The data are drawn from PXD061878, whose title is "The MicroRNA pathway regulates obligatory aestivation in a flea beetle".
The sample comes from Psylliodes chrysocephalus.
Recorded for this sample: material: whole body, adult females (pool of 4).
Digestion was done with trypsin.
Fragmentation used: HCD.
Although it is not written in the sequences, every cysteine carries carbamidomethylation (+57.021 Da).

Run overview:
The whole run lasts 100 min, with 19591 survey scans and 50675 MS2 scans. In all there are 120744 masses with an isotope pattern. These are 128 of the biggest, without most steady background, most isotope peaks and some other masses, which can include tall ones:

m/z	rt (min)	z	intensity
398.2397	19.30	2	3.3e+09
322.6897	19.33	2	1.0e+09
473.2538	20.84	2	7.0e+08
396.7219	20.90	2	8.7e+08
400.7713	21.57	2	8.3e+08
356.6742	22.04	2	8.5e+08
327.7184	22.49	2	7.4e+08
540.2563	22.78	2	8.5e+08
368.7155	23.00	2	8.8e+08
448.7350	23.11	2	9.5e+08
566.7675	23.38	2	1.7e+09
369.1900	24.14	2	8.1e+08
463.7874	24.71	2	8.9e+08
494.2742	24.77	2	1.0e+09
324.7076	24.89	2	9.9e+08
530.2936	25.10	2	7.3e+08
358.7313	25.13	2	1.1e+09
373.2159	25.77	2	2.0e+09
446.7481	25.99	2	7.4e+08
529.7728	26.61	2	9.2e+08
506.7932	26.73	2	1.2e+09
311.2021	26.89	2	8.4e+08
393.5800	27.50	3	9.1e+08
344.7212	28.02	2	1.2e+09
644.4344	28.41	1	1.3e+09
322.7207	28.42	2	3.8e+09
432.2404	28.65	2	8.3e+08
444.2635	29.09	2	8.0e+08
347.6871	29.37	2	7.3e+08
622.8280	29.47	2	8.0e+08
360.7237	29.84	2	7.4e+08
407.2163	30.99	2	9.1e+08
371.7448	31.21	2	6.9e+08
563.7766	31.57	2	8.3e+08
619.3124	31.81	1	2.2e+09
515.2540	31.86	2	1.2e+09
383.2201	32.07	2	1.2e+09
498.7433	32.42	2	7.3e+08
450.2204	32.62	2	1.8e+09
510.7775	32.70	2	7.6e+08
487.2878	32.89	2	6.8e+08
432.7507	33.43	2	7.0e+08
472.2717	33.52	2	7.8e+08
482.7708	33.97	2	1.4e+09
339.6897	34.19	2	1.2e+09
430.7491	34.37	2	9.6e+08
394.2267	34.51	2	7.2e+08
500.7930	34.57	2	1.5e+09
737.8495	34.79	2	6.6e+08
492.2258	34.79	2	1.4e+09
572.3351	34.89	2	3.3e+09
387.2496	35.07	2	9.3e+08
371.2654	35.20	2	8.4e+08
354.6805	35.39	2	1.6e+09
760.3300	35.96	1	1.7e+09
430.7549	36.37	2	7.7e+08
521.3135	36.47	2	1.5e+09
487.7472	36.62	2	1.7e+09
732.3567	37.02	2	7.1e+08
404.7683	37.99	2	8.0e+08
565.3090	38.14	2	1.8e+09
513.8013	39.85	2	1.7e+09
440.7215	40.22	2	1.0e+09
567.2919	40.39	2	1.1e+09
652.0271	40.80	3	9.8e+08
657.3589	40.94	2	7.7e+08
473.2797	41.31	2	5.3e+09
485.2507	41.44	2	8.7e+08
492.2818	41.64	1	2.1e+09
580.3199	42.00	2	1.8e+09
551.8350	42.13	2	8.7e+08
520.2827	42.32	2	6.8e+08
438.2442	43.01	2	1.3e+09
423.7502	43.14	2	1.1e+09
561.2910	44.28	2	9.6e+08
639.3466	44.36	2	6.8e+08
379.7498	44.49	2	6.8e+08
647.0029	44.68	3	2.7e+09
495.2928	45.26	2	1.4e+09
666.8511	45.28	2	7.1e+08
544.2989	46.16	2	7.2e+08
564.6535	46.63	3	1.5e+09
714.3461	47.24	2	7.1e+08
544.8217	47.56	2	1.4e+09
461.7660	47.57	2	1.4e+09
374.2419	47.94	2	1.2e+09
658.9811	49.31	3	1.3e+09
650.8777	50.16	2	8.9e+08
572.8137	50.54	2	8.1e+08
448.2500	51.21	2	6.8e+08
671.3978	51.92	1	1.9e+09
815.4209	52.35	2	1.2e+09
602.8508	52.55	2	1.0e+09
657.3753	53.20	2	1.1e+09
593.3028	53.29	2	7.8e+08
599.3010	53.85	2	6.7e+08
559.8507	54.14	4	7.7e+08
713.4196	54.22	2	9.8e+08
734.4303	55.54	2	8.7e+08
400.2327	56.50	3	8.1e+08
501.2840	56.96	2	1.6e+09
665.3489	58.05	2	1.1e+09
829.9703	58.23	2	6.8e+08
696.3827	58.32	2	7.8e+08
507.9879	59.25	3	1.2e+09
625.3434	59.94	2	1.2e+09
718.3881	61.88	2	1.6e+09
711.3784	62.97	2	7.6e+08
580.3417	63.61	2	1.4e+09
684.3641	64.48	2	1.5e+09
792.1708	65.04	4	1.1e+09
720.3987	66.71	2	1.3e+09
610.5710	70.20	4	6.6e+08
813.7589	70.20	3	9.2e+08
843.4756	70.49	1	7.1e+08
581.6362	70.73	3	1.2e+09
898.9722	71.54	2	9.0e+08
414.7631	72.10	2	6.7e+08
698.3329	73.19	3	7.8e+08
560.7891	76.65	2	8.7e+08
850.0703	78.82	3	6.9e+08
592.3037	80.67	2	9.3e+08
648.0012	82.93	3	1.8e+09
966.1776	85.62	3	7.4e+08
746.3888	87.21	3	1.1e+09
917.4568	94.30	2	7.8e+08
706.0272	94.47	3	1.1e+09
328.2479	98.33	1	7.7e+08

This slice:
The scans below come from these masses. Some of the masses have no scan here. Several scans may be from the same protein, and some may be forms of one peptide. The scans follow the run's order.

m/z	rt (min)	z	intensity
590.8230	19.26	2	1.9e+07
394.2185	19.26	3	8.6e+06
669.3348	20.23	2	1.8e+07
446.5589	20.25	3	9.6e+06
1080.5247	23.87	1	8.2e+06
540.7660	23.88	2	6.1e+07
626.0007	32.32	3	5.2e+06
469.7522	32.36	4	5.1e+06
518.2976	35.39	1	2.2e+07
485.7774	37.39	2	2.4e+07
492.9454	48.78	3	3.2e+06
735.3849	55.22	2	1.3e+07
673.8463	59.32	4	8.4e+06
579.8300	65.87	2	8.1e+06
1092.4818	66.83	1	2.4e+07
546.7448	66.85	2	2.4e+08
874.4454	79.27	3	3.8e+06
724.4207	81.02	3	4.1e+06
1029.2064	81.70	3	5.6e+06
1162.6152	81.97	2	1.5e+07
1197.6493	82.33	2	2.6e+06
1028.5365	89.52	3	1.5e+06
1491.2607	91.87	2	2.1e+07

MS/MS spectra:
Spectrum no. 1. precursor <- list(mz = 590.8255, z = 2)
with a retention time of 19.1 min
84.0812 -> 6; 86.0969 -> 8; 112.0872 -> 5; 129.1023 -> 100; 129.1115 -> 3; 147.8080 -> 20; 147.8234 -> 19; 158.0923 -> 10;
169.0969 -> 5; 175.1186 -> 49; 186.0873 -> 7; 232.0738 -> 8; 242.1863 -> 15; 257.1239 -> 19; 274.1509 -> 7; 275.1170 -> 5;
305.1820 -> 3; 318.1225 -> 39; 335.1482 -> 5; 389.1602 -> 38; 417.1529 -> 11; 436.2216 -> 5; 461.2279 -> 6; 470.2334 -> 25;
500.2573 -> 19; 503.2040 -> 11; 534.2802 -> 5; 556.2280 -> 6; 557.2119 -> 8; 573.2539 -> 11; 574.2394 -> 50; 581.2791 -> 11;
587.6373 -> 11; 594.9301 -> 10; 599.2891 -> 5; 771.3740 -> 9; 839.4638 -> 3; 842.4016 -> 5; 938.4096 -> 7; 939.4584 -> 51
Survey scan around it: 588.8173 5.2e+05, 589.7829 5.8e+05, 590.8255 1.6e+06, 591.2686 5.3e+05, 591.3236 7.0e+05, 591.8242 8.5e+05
Assigned peaks:
129.10 y1-H2O
939.46 y9
470.23 y9^2
242.19 b2
581.28 y5-H2O
771.37 y7
86.10 imm L/I
84.08 imm K-NH3
461.23 y9-H2O^2
534.28 y10^2
436.22 y4
842.40 y8
599.29 y5
305.18 y3
Top hit: IKPATAYMTGK
Confidence in the match: 0.99
Source protein: Hydroxysteroid dehydrogenase-like protein 2 (PSYICH_LOCUS8619, A0A9P0GF12)

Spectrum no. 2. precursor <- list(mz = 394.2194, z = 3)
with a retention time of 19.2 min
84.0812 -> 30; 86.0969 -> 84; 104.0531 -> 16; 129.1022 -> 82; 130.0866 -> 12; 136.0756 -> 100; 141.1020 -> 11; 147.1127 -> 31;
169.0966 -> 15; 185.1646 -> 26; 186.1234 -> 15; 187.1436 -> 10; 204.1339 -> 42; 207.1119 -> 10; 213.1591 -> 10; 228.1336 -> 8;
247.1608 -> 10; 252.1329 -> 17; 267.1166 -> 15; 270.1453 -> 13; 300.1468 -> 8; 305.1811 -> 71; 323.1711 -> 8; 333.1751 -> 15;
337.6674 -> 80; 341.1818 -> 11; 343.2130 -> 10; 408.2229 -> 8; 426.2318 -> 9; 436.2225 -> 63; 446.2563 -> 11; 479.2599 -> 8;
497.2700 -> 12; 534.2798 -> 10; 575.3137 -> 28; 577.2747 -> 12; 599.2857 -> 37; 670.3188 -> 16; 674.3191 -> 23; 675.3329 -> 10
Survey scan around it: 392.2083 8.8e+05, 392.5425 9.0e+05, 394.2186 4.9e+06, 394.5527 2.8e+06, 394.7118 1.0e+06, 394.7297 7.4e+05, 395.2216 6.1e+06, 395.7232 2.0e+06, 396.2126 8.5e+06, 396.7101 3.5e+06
The same neutral mass as scan 1, in a different charge state and at about the same time. Shared peaks include that scan's y3, y4, y5 and y10^2.
Assigned peaks:
136.08 imm Y
86.10 imm L/I
129.10 y1-H2O
305.18 y3
436.22 y4
204.13 y2
599.29 y5
147.11 y1
84.08 imm K-NH3
252.13 internal-PAT-H2O
670.32 y6
104.05 imm M
186.12 y2-H2O
169.10 internal-PA
270.15 internal-PAT
130.09 y1-NH3
141.10 internal-PA-CO
341.18 internal-PATA
247.16 b5-H2O^2
534.28 y10^2
300.15 y5^2
Top hit: IKPATAYMTGK
Confidence in the match: 0.99
Source protein: Hydroxysteroid dehydrogenase-like protein 2 (PSYICH_LOCUS8619, A0A9P0GF12)

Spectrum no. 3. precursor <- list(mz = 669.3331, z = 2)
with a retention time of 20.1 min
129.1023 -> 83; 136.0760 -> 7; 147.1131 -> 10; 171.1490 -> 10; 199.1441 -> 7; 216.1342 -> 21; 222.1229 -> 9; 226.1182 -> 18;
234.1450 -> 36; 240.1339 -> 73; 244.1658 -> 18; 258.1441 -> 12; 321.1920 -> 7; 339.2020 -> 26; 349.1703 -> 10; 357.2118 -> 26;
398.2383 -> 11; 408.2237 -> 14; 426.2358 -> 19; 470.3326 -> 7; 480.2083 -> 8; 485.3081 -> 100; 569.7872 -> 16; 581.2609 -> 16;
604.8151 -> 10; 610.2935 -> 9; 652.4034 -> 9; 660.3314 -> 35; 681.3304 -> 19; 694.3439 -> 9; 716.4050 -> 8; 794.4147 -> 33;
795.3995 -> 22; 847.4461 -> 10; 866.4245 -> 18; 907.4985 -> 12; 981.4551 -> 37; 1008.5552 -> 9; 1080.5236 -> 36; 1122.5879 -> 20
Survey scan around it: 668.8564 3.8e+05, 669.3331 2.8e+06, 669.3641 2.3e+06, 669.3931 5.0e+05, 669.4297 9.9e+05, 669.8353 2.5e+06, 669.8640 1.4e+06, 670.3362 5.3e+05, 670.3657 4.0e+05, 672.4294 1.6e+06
Assigned peaks:
129.10 y1-H2O
240.13 b2-H2O
981.46 y9
1080.52 y10
234.15 y2
660.33 precursor-H2O^2
357.21 b3
339.20 b3-H2O
795.40 y7
216.13 y2-H2O
866.42 y8
581.26 y5
258.14 b2
349.17 y3
147.11 y1
604.82 y11^2
694.34 y6
480.21 y4
Top hit: EKVDATLTMDSK
Confidence in the match: 0.99
Source protein: Hydroxysteroid dehydrogenase-like protein 2 (PSYICH_LOCUS8619, A0A9P0GF12)

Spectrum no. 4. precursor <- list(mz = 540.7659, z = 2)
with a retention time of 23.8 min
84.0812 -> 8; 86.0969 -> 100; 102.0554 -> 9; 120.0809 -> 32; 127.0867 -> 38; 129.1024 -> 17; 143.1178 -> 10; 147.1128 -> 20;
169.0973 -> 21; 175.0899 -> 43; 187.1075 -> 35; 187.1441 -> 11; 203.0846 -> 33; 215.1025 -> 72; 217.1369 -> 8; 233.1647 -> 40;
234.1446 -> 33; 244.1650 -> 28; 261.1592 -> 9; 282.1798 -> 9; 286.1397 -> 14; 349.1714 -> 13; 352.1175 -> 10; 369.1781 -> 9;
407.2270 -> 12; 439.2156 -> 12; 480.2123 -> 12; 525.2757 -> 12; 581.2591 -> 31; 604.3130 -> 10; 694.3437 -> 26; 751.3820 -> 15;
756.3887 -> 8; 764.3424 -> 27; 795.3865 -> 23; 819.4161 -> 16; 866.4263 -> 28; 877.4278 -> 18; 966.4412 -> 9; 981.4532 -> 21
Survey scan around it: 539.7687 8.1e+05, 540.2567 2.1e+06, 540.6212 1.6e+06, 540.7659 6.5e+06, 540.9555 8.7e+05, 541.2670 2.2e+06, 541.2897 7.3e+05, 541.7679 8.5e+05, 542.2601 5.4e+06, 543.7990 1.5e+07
Compared with scan 3, the neutral mass is about 257.13 Da lighter. Shared peaks include scan 3's y2, y3, y4, y5, y6, y7, y8 and y9.
Assigned peaks:
86.10 imm L/I
215.10 b2
187.11 a2
234.14 y2
581.26 y5
866.43 y8
694.34 y6
795.39 y7
981.45 y9
147.11 y1
129.10 y1-H2O
286.14 b3
349.17 y3
480.21 y4
369.18 b4-H2O
84.08 imm K-NH3
Top hit: VDATLTMDSK
Confidence in the match: 0.99
Source protein: Hydroxysteroid dehydrogenase-like protein 2 (PSYICH_LOCUS8619, A0A9P0GF12)

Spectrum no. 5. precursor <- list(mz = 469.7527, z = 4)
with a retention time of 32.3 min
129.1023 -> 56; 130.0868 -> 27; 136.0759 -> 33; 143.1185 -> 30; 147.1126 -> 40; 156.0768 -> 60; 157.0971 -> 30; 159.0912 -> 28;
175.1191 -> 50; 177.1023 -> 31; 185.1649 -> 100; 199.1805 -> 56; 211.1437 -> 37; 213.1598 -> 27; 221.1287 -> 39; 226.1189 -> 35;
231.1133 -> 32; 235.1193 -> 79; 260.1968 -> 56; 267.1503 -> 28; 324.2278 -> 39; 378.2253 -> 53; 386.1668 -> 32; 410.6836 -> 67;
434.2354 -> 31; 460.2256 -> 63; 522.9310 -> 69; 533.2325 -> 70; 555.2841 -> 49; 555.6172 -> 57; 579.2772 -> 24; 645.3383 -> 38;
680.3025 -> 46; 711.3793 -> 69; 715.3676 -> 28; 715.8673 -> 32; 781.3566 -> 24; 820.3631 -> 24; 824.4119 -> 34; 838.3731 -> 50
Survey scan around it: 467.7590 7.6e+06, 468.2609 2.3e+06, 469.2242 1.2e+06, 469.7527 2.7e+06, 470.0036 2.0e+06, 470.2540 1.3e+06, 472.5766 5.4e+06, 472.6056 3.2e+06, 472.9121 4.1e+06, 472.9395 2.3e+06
Assigned peaks:
185.16 a2
522.93 y13^3
555.62 y14^3 isotope
129.10 y1-H2O
555.28 y14^3
147.11 y1
715.87 y12^2 isotope
159.09 imm W
715.37 y12^2
213.16 b2
130.09 y1-NH3
579.28 y9-NH3^2
781.36 y6-NH3
Top hit: IVPHAAIQFTAHEQWK
Confidence in the match: 0.90
Source protein: Mitochondrial coenzyme A transporter SLC25A42 (PSYICH_LOCUS8827, A0A9P0CZF1)

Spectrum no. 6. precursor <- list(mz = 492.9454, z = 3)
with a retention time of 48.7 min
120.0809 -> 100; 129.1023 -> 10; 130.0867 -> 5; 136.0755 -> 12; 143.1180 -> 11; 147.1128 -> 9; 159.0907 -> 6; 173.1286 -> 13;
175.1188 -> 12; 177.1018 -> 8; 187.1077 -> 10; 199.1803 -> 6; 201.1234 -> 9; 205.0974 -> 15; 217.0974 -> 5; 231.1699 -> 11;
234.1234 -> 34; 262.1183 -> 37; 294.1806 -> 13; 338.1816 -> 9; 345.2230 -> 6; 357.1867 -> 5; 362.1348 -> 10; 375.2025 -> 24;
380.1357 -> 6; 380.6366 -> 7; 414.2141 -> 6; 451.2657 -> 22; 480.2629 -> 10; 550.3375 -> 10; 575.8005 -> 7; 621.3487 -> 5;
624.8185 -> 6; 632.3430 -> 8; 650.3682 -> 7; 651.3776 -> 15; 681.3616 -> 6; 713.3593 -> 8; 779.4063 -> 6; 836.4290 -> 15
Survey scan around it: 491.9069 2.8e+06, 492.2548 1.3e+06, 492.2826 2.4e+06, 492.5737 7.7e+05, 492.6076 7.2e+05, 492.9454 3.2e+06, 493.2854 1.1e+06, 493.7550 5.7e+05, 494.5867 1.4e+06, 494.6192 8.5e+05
Assigned peaks:
451.27 y3
651.38 y5
175.12 y1
136.08 imm Y
550.34 y4
338.18 y2
713.36 b6
414.21 b3
357.19 b6^2
Top hit: IYHLEGITVLYR
Confidence in the match: 0.99
Source protein: Mitochondrial coenzyme A transporter SLC25A42 (PSYICH_LOCUS8827, A0A9P0CZF1)

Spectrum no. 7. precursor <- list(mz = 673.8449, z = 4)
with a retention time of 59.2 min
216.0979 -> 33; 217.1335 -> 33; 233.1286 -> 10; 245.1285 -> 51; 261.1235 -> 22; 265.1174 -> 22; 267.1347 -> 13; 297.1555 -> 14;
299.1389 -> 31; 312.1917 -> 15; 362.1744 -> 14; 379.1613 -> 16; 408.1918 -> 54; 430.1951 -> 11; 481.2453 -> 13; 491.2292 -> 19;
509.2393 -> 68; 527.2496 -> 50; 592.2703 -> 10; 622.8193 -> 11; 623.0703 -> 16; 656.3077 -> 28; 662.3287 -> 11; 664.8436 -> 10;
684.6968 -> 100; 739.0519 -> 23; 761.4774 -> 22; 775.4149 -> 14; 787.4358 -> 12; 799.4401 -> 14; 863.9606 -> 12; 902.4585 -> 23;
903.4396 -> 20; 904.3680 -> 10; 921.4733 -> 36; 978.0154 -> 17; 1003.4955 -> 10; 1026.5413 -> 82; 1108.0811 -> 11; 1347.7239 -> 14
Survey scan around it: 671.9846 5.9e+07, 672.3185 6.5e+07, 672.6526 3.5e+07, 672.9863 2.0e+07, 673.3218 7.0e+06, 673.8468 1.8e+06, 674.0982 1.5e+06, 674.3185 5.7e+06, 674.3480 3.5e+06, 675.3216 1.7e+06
Assigned peaks:
684.70 y17^3
1026.54 y17^2
921.47 y15^2
739.05 y18^3
902.46 y7
978.02 y16^2
379.16 internal-SQY
799.44 y13^2
297.16 b3-H2O
1347.72 y11
787.44 y6
863.96 y14^2
1108.08 y18^2
592.27 internal-PIDEH
Top hit: VSQYYPIDEHIFGLKDEEIQLR
Confidence in the match: 0.90
Source protein: Isovaleryl-CoA dehydrogenase, mitochondrial (PSYICH_LOCUS4367, A0A9P0G5R0)

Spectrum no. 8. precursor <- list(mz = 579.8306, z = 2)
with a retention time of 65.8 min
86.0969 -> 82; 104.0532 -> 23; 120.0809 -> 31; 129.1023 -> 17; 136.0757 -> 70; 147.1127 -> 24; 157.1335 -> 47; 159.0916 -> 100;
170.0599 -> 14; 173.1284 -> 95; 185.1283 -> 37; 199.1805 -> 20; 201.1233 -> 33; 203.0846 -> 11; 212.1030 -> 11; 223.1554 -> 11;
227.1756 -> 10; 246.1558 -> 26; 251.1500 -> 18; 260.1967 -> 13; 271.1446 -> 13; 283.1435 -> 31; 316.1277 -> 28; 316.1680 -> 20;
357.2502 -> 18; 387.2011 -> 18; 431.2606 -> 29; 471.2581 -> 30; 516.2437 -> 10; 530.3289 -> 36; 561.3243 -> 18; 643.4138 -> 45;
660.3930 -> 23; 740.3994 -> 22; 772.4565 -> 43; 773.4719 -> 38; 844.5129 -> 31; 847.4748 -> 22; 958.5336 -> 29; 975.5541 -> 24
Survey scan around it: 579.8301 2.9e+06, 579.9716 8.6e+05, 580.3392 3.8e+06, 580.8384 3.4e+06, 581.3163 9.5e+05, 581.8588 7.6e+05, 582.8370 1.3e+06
Assigned peaks:
159.09 imm W
173.13 a2
86.10 imm L/I
643.41 y6
772.46 y7
530.33 y5
201.12 b2
471.26 y8-NH3^2
958.53 y8
431.26 y4
316.13 internal-WE
147.11 y1
387.20 b3
129.10 y1-H2O
260.20 y2
516.24 b4
Top hit: SLWEIVGNLK
Confidence in the match: 0.99
Source protein: 28S ribosomal protein S34, mitochondrial (PSYICH_LOCUS7485, A0A9P0CLR7)
Probably co-isolated: ALMALVTEALK, charge 2, m/z 580.34; its peaks: b2 185.13, b3 316.17, y5 561.32, y6 660.39, y7 773.47, y8 844.51, y9 975.55

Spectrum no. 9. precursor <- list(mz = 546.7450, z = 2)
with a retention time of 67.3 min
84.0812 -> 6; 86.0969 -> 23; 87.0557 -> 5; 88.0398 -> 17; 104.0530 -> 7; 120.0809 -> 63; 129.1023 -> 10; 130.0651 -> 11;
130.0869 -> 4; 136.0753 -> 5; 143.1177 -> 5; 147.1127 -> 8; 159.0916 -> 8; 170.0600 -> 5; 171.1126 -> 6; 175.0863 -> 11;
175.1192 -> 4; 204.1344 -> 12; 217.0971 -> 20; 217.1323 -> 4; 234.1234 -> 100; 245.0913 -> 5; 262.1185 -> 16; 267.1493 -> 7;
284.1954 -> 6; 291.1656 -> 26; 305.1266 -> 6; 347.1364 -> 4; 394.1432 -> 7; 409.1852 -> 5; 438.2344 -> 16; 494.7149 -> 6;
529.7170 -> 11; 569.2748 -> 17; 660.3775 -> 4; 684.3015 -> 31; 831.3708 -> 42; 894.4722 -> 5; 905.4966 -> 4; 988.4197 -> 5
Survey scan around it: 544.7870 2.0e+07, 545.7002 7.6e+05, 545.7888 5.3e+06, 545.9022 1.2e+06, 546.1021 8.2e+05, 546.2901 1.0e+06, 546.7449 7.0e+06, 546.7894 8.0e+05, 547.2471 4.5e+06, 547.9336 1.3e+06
Assigned peaks:
234.12 a2
120.08 imm F
831.37 y7
684.30 y6
291.17 y3
569.27 y5
88.04 imm D
438.23 y4
262.12 b2
204.13 y2
129.10 y1-H2O
147.11 y1
394.14 internal-FDM
104.05 imm M
84.08 imm K-NH3
87.06 a1
409.19 b3
245.09 b2-NH3
130.09 y1-NH3
Top hit: NFFDMFSGK
Confidence in the match: 0.99
Source protein: Hydroxysteroid dehydrogenase-like protein 2 (PSYICH_LOCUS8619, A0A9P0GF12)

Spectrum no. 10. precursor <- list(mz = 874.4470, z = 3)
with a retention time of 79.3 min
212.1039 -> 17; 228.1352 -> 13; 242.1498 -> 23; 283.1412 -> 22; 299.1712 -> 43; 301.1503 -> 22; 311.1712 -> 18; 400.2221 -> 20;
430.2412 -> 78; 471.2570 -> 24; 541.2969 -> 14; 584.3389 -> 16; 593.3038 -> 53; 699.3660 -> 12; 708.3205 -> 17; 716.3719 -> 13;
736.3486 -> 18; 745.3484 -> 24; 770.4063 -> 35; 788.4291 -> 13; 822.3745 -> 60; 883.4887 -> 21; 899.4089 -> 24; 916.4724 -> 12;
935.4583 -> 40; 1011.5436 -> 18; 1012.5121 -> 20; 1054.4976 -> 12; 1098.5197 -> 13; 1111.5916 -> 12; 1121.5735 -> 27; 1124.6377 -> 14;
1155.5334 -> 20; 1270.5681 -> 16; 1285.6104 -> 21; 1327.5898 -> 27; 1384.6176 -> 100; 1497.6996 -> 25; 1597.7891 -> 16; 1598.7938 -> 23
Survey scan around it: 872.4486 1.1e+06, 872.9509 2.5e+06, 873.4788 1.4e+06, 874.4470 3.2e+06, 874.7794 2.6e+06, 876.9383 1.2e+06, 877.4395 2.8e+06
Assigned peaks:
1384.62 y13
430.24 y4
822.37 y7
593.30 y5
299.17 internal-QVA
935.46 y8
770.41 b8
1327.59 y12
1497.70 y14
471.26 b5
242.15 internal-IQ
283.14 b3-H2O
301.15 b3
883.49 b9
400.22 b4
1155.53 y10
1011.54 b10
1270.57 y11
584.34 b6
1124.64 b11
1098.52 y9
228.14 internal-QV
699.37 b7
Top hit: ATQVALDAIQILGGN[+0.9840]GYINDYPTGR
Confidence in the match: 0.98
Source protein: Isovaleryl-CoA dehydrogenase, mitochondrial (PSYICH_LOCUS4367, A0A9P0G5R0)

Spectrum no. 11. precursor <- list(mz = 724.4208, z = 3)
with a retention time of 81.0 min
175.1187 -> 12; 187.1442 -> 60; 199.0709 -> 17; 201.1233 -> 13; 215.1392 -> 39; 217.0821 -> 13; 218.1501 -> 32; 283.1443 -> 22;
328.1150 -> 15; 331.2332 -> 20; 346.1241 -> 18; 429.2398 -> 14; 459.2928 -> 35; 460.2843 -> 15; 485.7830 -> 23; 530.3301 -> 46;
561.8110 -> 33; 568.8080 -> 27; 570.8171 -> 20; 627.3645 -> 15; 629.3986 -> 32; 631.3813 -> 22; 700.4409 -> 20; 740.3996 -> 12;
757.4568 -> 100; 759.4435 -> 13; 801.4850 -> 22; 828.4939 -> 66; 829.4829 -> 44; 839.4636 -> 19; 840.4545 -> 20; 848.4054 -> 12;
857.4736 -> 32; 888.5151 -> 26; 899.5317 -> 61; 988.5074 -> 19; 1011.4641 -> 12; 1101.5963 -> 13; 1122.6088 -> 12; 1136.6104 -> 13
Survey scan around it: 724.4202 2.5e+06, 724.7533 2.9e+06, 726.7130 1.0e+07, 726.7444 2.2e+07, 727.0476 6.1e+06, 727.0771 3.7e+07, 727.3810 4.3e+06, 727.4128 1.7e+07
Assigned peaks:
757.46 y9
828.49 y10
899.53 y11
187.14 a2
530.33 y6
829.48 a8
215.14 b2
459.29 y5
218.15 y2
857.47 b8
629.40 y7
331.23 y3
700.44 y8
840.45 b8-NH3
839.46 b8-H2O
201.12 y2-NH3
740.40 b7-H2O
Top hit: TLSNTQLVITSLAAGAVAGALAK via the M+1 peak
Confidence in the match: 0.99
Source protein: Mitochondrial coenzyme A transporter SLC25A42 (PSYICH_LOCUS8827, A0A9P0CZF1)

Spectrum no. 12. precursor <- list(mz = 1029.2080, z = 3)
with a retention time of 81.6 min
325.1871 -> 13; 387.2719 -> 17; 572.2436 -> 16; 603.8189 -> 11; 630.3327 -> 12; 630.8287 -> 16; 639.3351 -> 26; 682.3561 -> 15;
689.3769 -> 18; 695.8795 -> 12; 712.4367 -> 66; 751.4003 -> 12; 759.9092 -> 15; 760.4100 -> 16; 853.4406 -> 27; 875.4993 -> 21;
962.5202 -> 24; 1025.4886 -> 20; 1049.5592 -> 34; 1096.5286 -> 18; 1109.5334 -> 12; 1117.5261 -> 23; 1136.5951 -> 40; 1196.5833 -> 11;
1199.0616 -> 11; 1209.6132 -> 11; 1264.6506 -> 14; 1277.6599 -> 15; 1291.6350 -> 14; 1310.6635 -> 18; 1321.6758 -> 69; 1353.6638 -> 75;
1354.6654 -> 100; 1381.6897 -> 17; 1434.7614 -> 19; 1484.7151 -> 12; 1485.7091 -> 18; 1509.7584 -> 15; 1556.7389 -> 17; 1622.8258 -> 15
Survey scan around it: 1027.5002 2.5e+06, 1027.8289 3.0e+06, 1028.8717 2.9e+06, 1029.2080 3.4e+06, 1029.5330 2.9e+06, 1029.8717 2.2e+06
Assigned peaks:
1321.68 y12
712.44 y6
1136.60 y10
1049.56 y9
639.34 b13^2
962.52 y8
875.50 y7
1434.76 y13
387.27 y3
760.41 b16^2 isotope
630.83 b13-NH3^2
1277.66 b13
1622.83 y15
759.91 b16^2
1264.65 y11
630.33 b13-H2O^2
751.40 b16-NH3^2
695.88 b14^2
603.82 b12^2
Top hit: QTPHPLASLGFGAIAGMLGQSSSYPLDIVR via the M+2 peak
Confidence in the match: 0.99
Source protein: Mitochondrial coenzyme A transporter SLC25A42 (PSYICH_LOCUS8827, A0A9P0CZF1)

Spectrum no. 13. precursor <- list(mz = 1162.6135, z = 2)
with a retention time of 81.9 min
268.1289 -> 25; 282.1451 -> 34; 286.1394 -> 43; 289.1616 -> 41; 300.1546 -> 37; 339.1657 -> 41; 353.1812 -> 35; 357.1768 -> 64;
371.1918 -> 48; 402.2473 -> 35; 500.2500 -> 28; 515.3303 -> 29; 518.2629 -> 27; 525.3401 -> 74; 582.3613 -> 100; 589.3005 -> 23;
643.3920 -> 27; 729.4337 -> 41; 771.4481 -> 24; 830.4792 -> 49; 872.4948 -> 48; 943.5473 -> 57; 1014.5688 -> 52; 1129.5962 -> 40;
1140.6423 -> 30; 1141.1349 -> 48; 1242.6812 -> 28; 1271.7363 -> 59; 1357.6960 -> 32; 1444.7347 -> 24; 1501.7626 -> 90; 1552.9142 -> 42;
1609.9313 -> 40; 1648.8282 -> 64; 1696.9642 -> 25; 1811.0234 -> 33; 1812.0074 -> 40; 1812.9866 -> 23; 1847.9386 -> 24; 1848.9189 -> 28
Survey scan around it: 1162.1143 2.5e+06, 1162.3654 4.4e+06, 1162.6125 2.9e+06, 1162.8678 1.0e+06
Assigned peaks: none made
Top hit: unidentified

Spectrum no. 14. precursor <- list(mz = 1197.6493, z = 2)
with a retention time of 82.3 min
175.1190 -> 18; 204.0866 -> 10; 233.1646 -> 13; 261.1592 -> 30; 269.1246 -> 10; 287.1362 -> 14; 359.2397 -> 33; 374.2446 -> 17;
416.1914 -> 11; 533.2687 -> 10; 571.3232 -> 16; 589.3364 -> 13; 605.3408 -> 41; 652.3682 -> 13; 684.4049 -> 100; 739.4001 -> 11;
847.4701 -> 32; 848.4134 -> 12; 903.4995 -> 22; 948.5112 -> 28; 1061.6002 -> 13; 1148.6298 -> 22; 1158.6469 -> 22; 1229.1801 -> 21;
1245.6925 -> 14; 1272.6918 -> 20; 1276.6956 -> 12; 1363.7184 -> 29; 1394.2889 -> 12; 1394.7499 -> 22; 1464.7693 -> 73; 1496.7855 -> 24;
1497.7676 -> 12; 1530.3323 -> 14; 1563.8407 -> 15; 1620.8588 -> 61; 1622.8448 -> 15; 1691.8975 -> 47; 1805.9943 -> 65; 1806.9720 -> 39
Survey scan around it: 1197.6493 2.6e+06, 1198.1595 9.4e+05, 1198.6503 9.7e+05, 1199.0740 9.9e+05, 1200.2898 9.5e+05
Assigned peaks:
684.40 y6
1464.77 y13
1620.86 y15
1691.90 y16
1806.97 b18
359.24 y3
847.47 y7
261.16 b2
1363.72 y12
948.51 y8
1148.63 y10
175.12 y1
374.24 b3
571.32 b6-H2O
1563.84 y14
1245.69 b13
1061.60 y9
589.34 b6
233.16 a2
1276.70 y11
Top hit: LFLAGSLAGVTSQSLTYPLDLAR via the M+1 peak
Confidence in the match: 0.90
Source protein: Mitochondrial coenzyme A transporter SLC25A42 (PSYICH_LOCUS8827, A0A9P0CZF1)

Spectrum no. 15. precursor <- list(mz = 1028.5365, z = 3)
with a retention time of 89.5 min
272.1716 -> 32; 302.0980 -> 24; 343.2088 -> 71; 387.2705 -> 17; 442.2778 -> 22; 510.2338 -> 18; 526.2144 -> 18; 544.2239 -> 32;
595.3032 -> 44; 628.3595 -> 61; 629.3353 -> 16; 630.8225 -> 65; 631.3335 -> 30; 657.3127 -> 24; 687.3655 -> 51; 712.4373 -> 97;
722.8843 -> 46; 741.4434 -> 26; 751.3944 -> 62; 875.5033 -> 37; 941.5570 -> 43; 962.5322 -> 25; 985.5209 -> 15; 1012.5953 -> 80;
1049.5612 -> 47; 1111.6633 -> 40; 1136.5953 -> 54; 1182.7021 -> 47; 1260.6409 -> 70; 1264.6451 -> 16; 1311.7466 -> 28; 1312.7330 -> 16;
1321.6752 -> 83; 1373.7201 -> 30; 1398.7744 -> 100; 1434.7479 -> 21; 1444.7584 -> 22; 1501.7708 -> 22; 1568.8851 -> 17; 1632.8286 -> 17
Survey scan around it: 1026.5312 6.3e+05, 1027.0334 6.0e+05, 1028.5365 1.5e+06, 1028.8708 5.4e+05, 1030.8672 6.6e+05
Assigned peaks:
712.44 y6
1321.68 y12
1260.64 b13-NH3
630.82 b13-NH3^2
751.39 b16-NH3^2
1136.60 y10
687.37 b14-NH3^2
1049.56 y9
722.88 b15-NH3^2
595.30 b12-NH3^2
875.50 y7
1373.72 b14-NH3
962.53 y8
1444.76 b15-NH3
1501.77 b16-NH3
1434.75 y13
387.27 y3
1632.83 b17-NH3
1264.65 y11
985.52 b10-NH3
Top hit: QTPHPLASLGFGAIAGMLGQSSSYPLDIVR
Confidence in the match: 0.90
Source protein: Mitochondrial coenzyme A transporter SLC25A42 (PSYICH_LOCUS8827, A0A9P0CZF1)
Probably co-isolated: ELDEGISEAVASLIWVAPR, charge 2, m/z 1028.04; its peaks: y2 272.17, y3 343.21, y4 442.28, b5 544.22, y5 628.36, b6 657.31, y6 741.44, y8 941.56, y9 1012.60, y10 1111.66, y11 1182.70, y12 1311.75, y13 1398.77, y15 1568.89

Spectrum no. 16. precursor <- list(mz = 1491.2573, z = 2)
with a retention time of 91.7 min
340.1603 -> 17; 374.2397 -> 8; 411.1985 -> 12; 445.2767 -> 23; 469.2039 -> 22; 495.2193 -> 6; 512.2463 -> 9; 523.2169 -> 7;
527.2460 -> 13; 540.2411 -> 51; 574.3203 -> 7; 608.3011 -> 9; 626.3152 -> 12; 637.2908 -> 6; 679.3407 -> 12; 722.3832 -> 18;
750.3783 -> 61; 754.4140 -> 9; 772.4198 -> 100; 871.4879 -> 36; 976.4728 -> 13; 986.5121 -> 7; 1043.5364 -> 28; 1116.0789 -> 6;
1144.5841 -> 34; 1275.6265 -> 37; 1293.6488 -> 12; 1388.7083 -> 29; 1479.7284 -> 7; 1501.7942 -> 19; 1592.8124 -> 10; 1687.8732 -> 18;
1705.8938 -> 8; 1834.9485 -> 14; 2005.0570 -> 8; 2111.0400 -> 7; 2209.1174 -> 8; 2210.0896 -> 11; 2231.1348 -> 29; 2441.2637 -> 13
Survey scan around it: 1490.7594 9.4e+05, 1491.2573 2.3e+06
Assigned peaks: none made
Top hit: no confident match

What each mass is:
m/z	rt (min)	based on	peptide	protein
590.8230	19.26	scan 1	IKPATAYMTGK	Hydroxysteroid dehydrogenase-like protein 2 (A0A9P0GF12)
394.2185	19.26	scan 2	IKPATAYMTGK	Hydroxysteroid dehydrogenase-like protein 2 (A0A9P0GF12)
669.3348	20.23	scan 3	EKVDATLTMDSK	Hydroxysteroid dehydrogenase-like protein 2 (A0A9P0GF12)
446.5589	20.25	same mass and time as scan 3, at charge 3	EKVDATLTMDSK	Hydroxysteroid dehydrogenase-like protein 2 (A0A9P0GF12)
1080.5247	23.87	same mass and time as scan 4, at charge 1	VDATLTMDSK	Hydroxysteroid dehydrogenase-like protein 2 (A0A9P0GF12)
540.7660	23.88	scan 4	VDATLTMDSK	Hydroxysteroid dehydrogenase-like protein 2 (A0A9P0GF12)
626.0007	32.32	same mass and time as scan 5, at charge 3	IVPHAAIQFTAHEQWK	Mitochondrial coenzyme A transporter SLC25A42 (A0A9P0CZF1)
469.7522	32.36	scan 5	IVPHAAIQFTAHEQWK	Mitochondrial coenzyme A transporter SLC25A42 (A0A9P0CZF1)
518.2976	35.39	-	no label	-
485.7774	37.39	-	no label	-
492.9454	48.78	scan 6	IYHLEGITVLYR	Mitochondrial coenzyme A transporter SLC25A42 (A0A9P0CZF1)
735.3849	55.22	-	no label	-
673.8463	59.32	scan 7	VSQYYPIDEHIFGLKDEEIQLR	Isovaleryl-CoA dehydrogenase, mitochondrial (A0A9P0G5R0)
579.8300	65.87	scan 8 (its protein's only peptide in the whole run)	SLWEIVGNLK	28S ribosomal protein S34, mitochondrial (A0A9P0CLR7) (rests on one peptide)
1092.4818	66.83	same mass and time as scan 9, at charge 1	NFFDMFSGK	Hydroxysteroid dehydrogenase-like protein 2 (A0A9P0GF12)
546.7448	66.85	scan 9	NFFDMFSGK	Hydroxysteroid dehydrogenase-like protein 2 (A0A9P0GF12)
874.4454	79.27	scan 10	ATQVALDAIQILGGN[+0.9840]GYINDYPTGR	Isovaleryl-CoA dehydrogenase, mitochondrial (A0A9P0G5R0)
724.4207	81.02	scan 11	TLSNTQLVITSLAAGAVAGALAK via the M+1 peak	Mitochondrial coenzyme A transporter SLC25A42 (A0A9P0CZF1)
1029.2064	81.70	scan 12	QTPHPLASLGFGAIAGMLGQSSSYPLDIVR via the M+2 peak	Mitochondrial coenzyme A transporter SLC25A42 (A0A9P0CZF1)
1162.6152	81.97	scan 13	no label	-
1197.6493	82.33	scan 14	LFLAGSLAGVTSQSLTYPLDLAR via the M+1 peak	Mitochondrial coenzyme A transporter SLC25A42 (A0A9P0CZF1)
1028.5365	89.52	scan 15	QTPHPLASLGFGAIAGMLGQSSSYPLDIVR	Mitochondrial coenzyme A transporter SLC25A42 (A0A9P0CZF1)
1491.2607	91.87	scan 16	no label	-

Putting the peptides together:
- Scans 1, 2, 3, 4 and 9: 4 peptides of Hydroxysteroid dehydrogenase-like protein 2 (PSYICH_LOCUS8619, A0A9P0GF12). These scans cover residues 361-392 of its 416 residues.
- Scans 5, 6, 11, 12, 14 and 15: 5 peptides of Mitochondrial coenzyme A transporter SLC25A42 (PSYICH_LOCUS8827, A0A9P0CZF1). These scans cover residues 17-39, 91-106, 122-144, 165-176 and 211-240 of its 315 residues.
- Scans 7 and 10: 2 peptides of Isovaleryl-CoA dehydrogenase, mitochondrial (PSYICH_LOCUS4367, A0A9P0G5R0). These scans cover residues 23-44 and 362-386 of its 417 residues.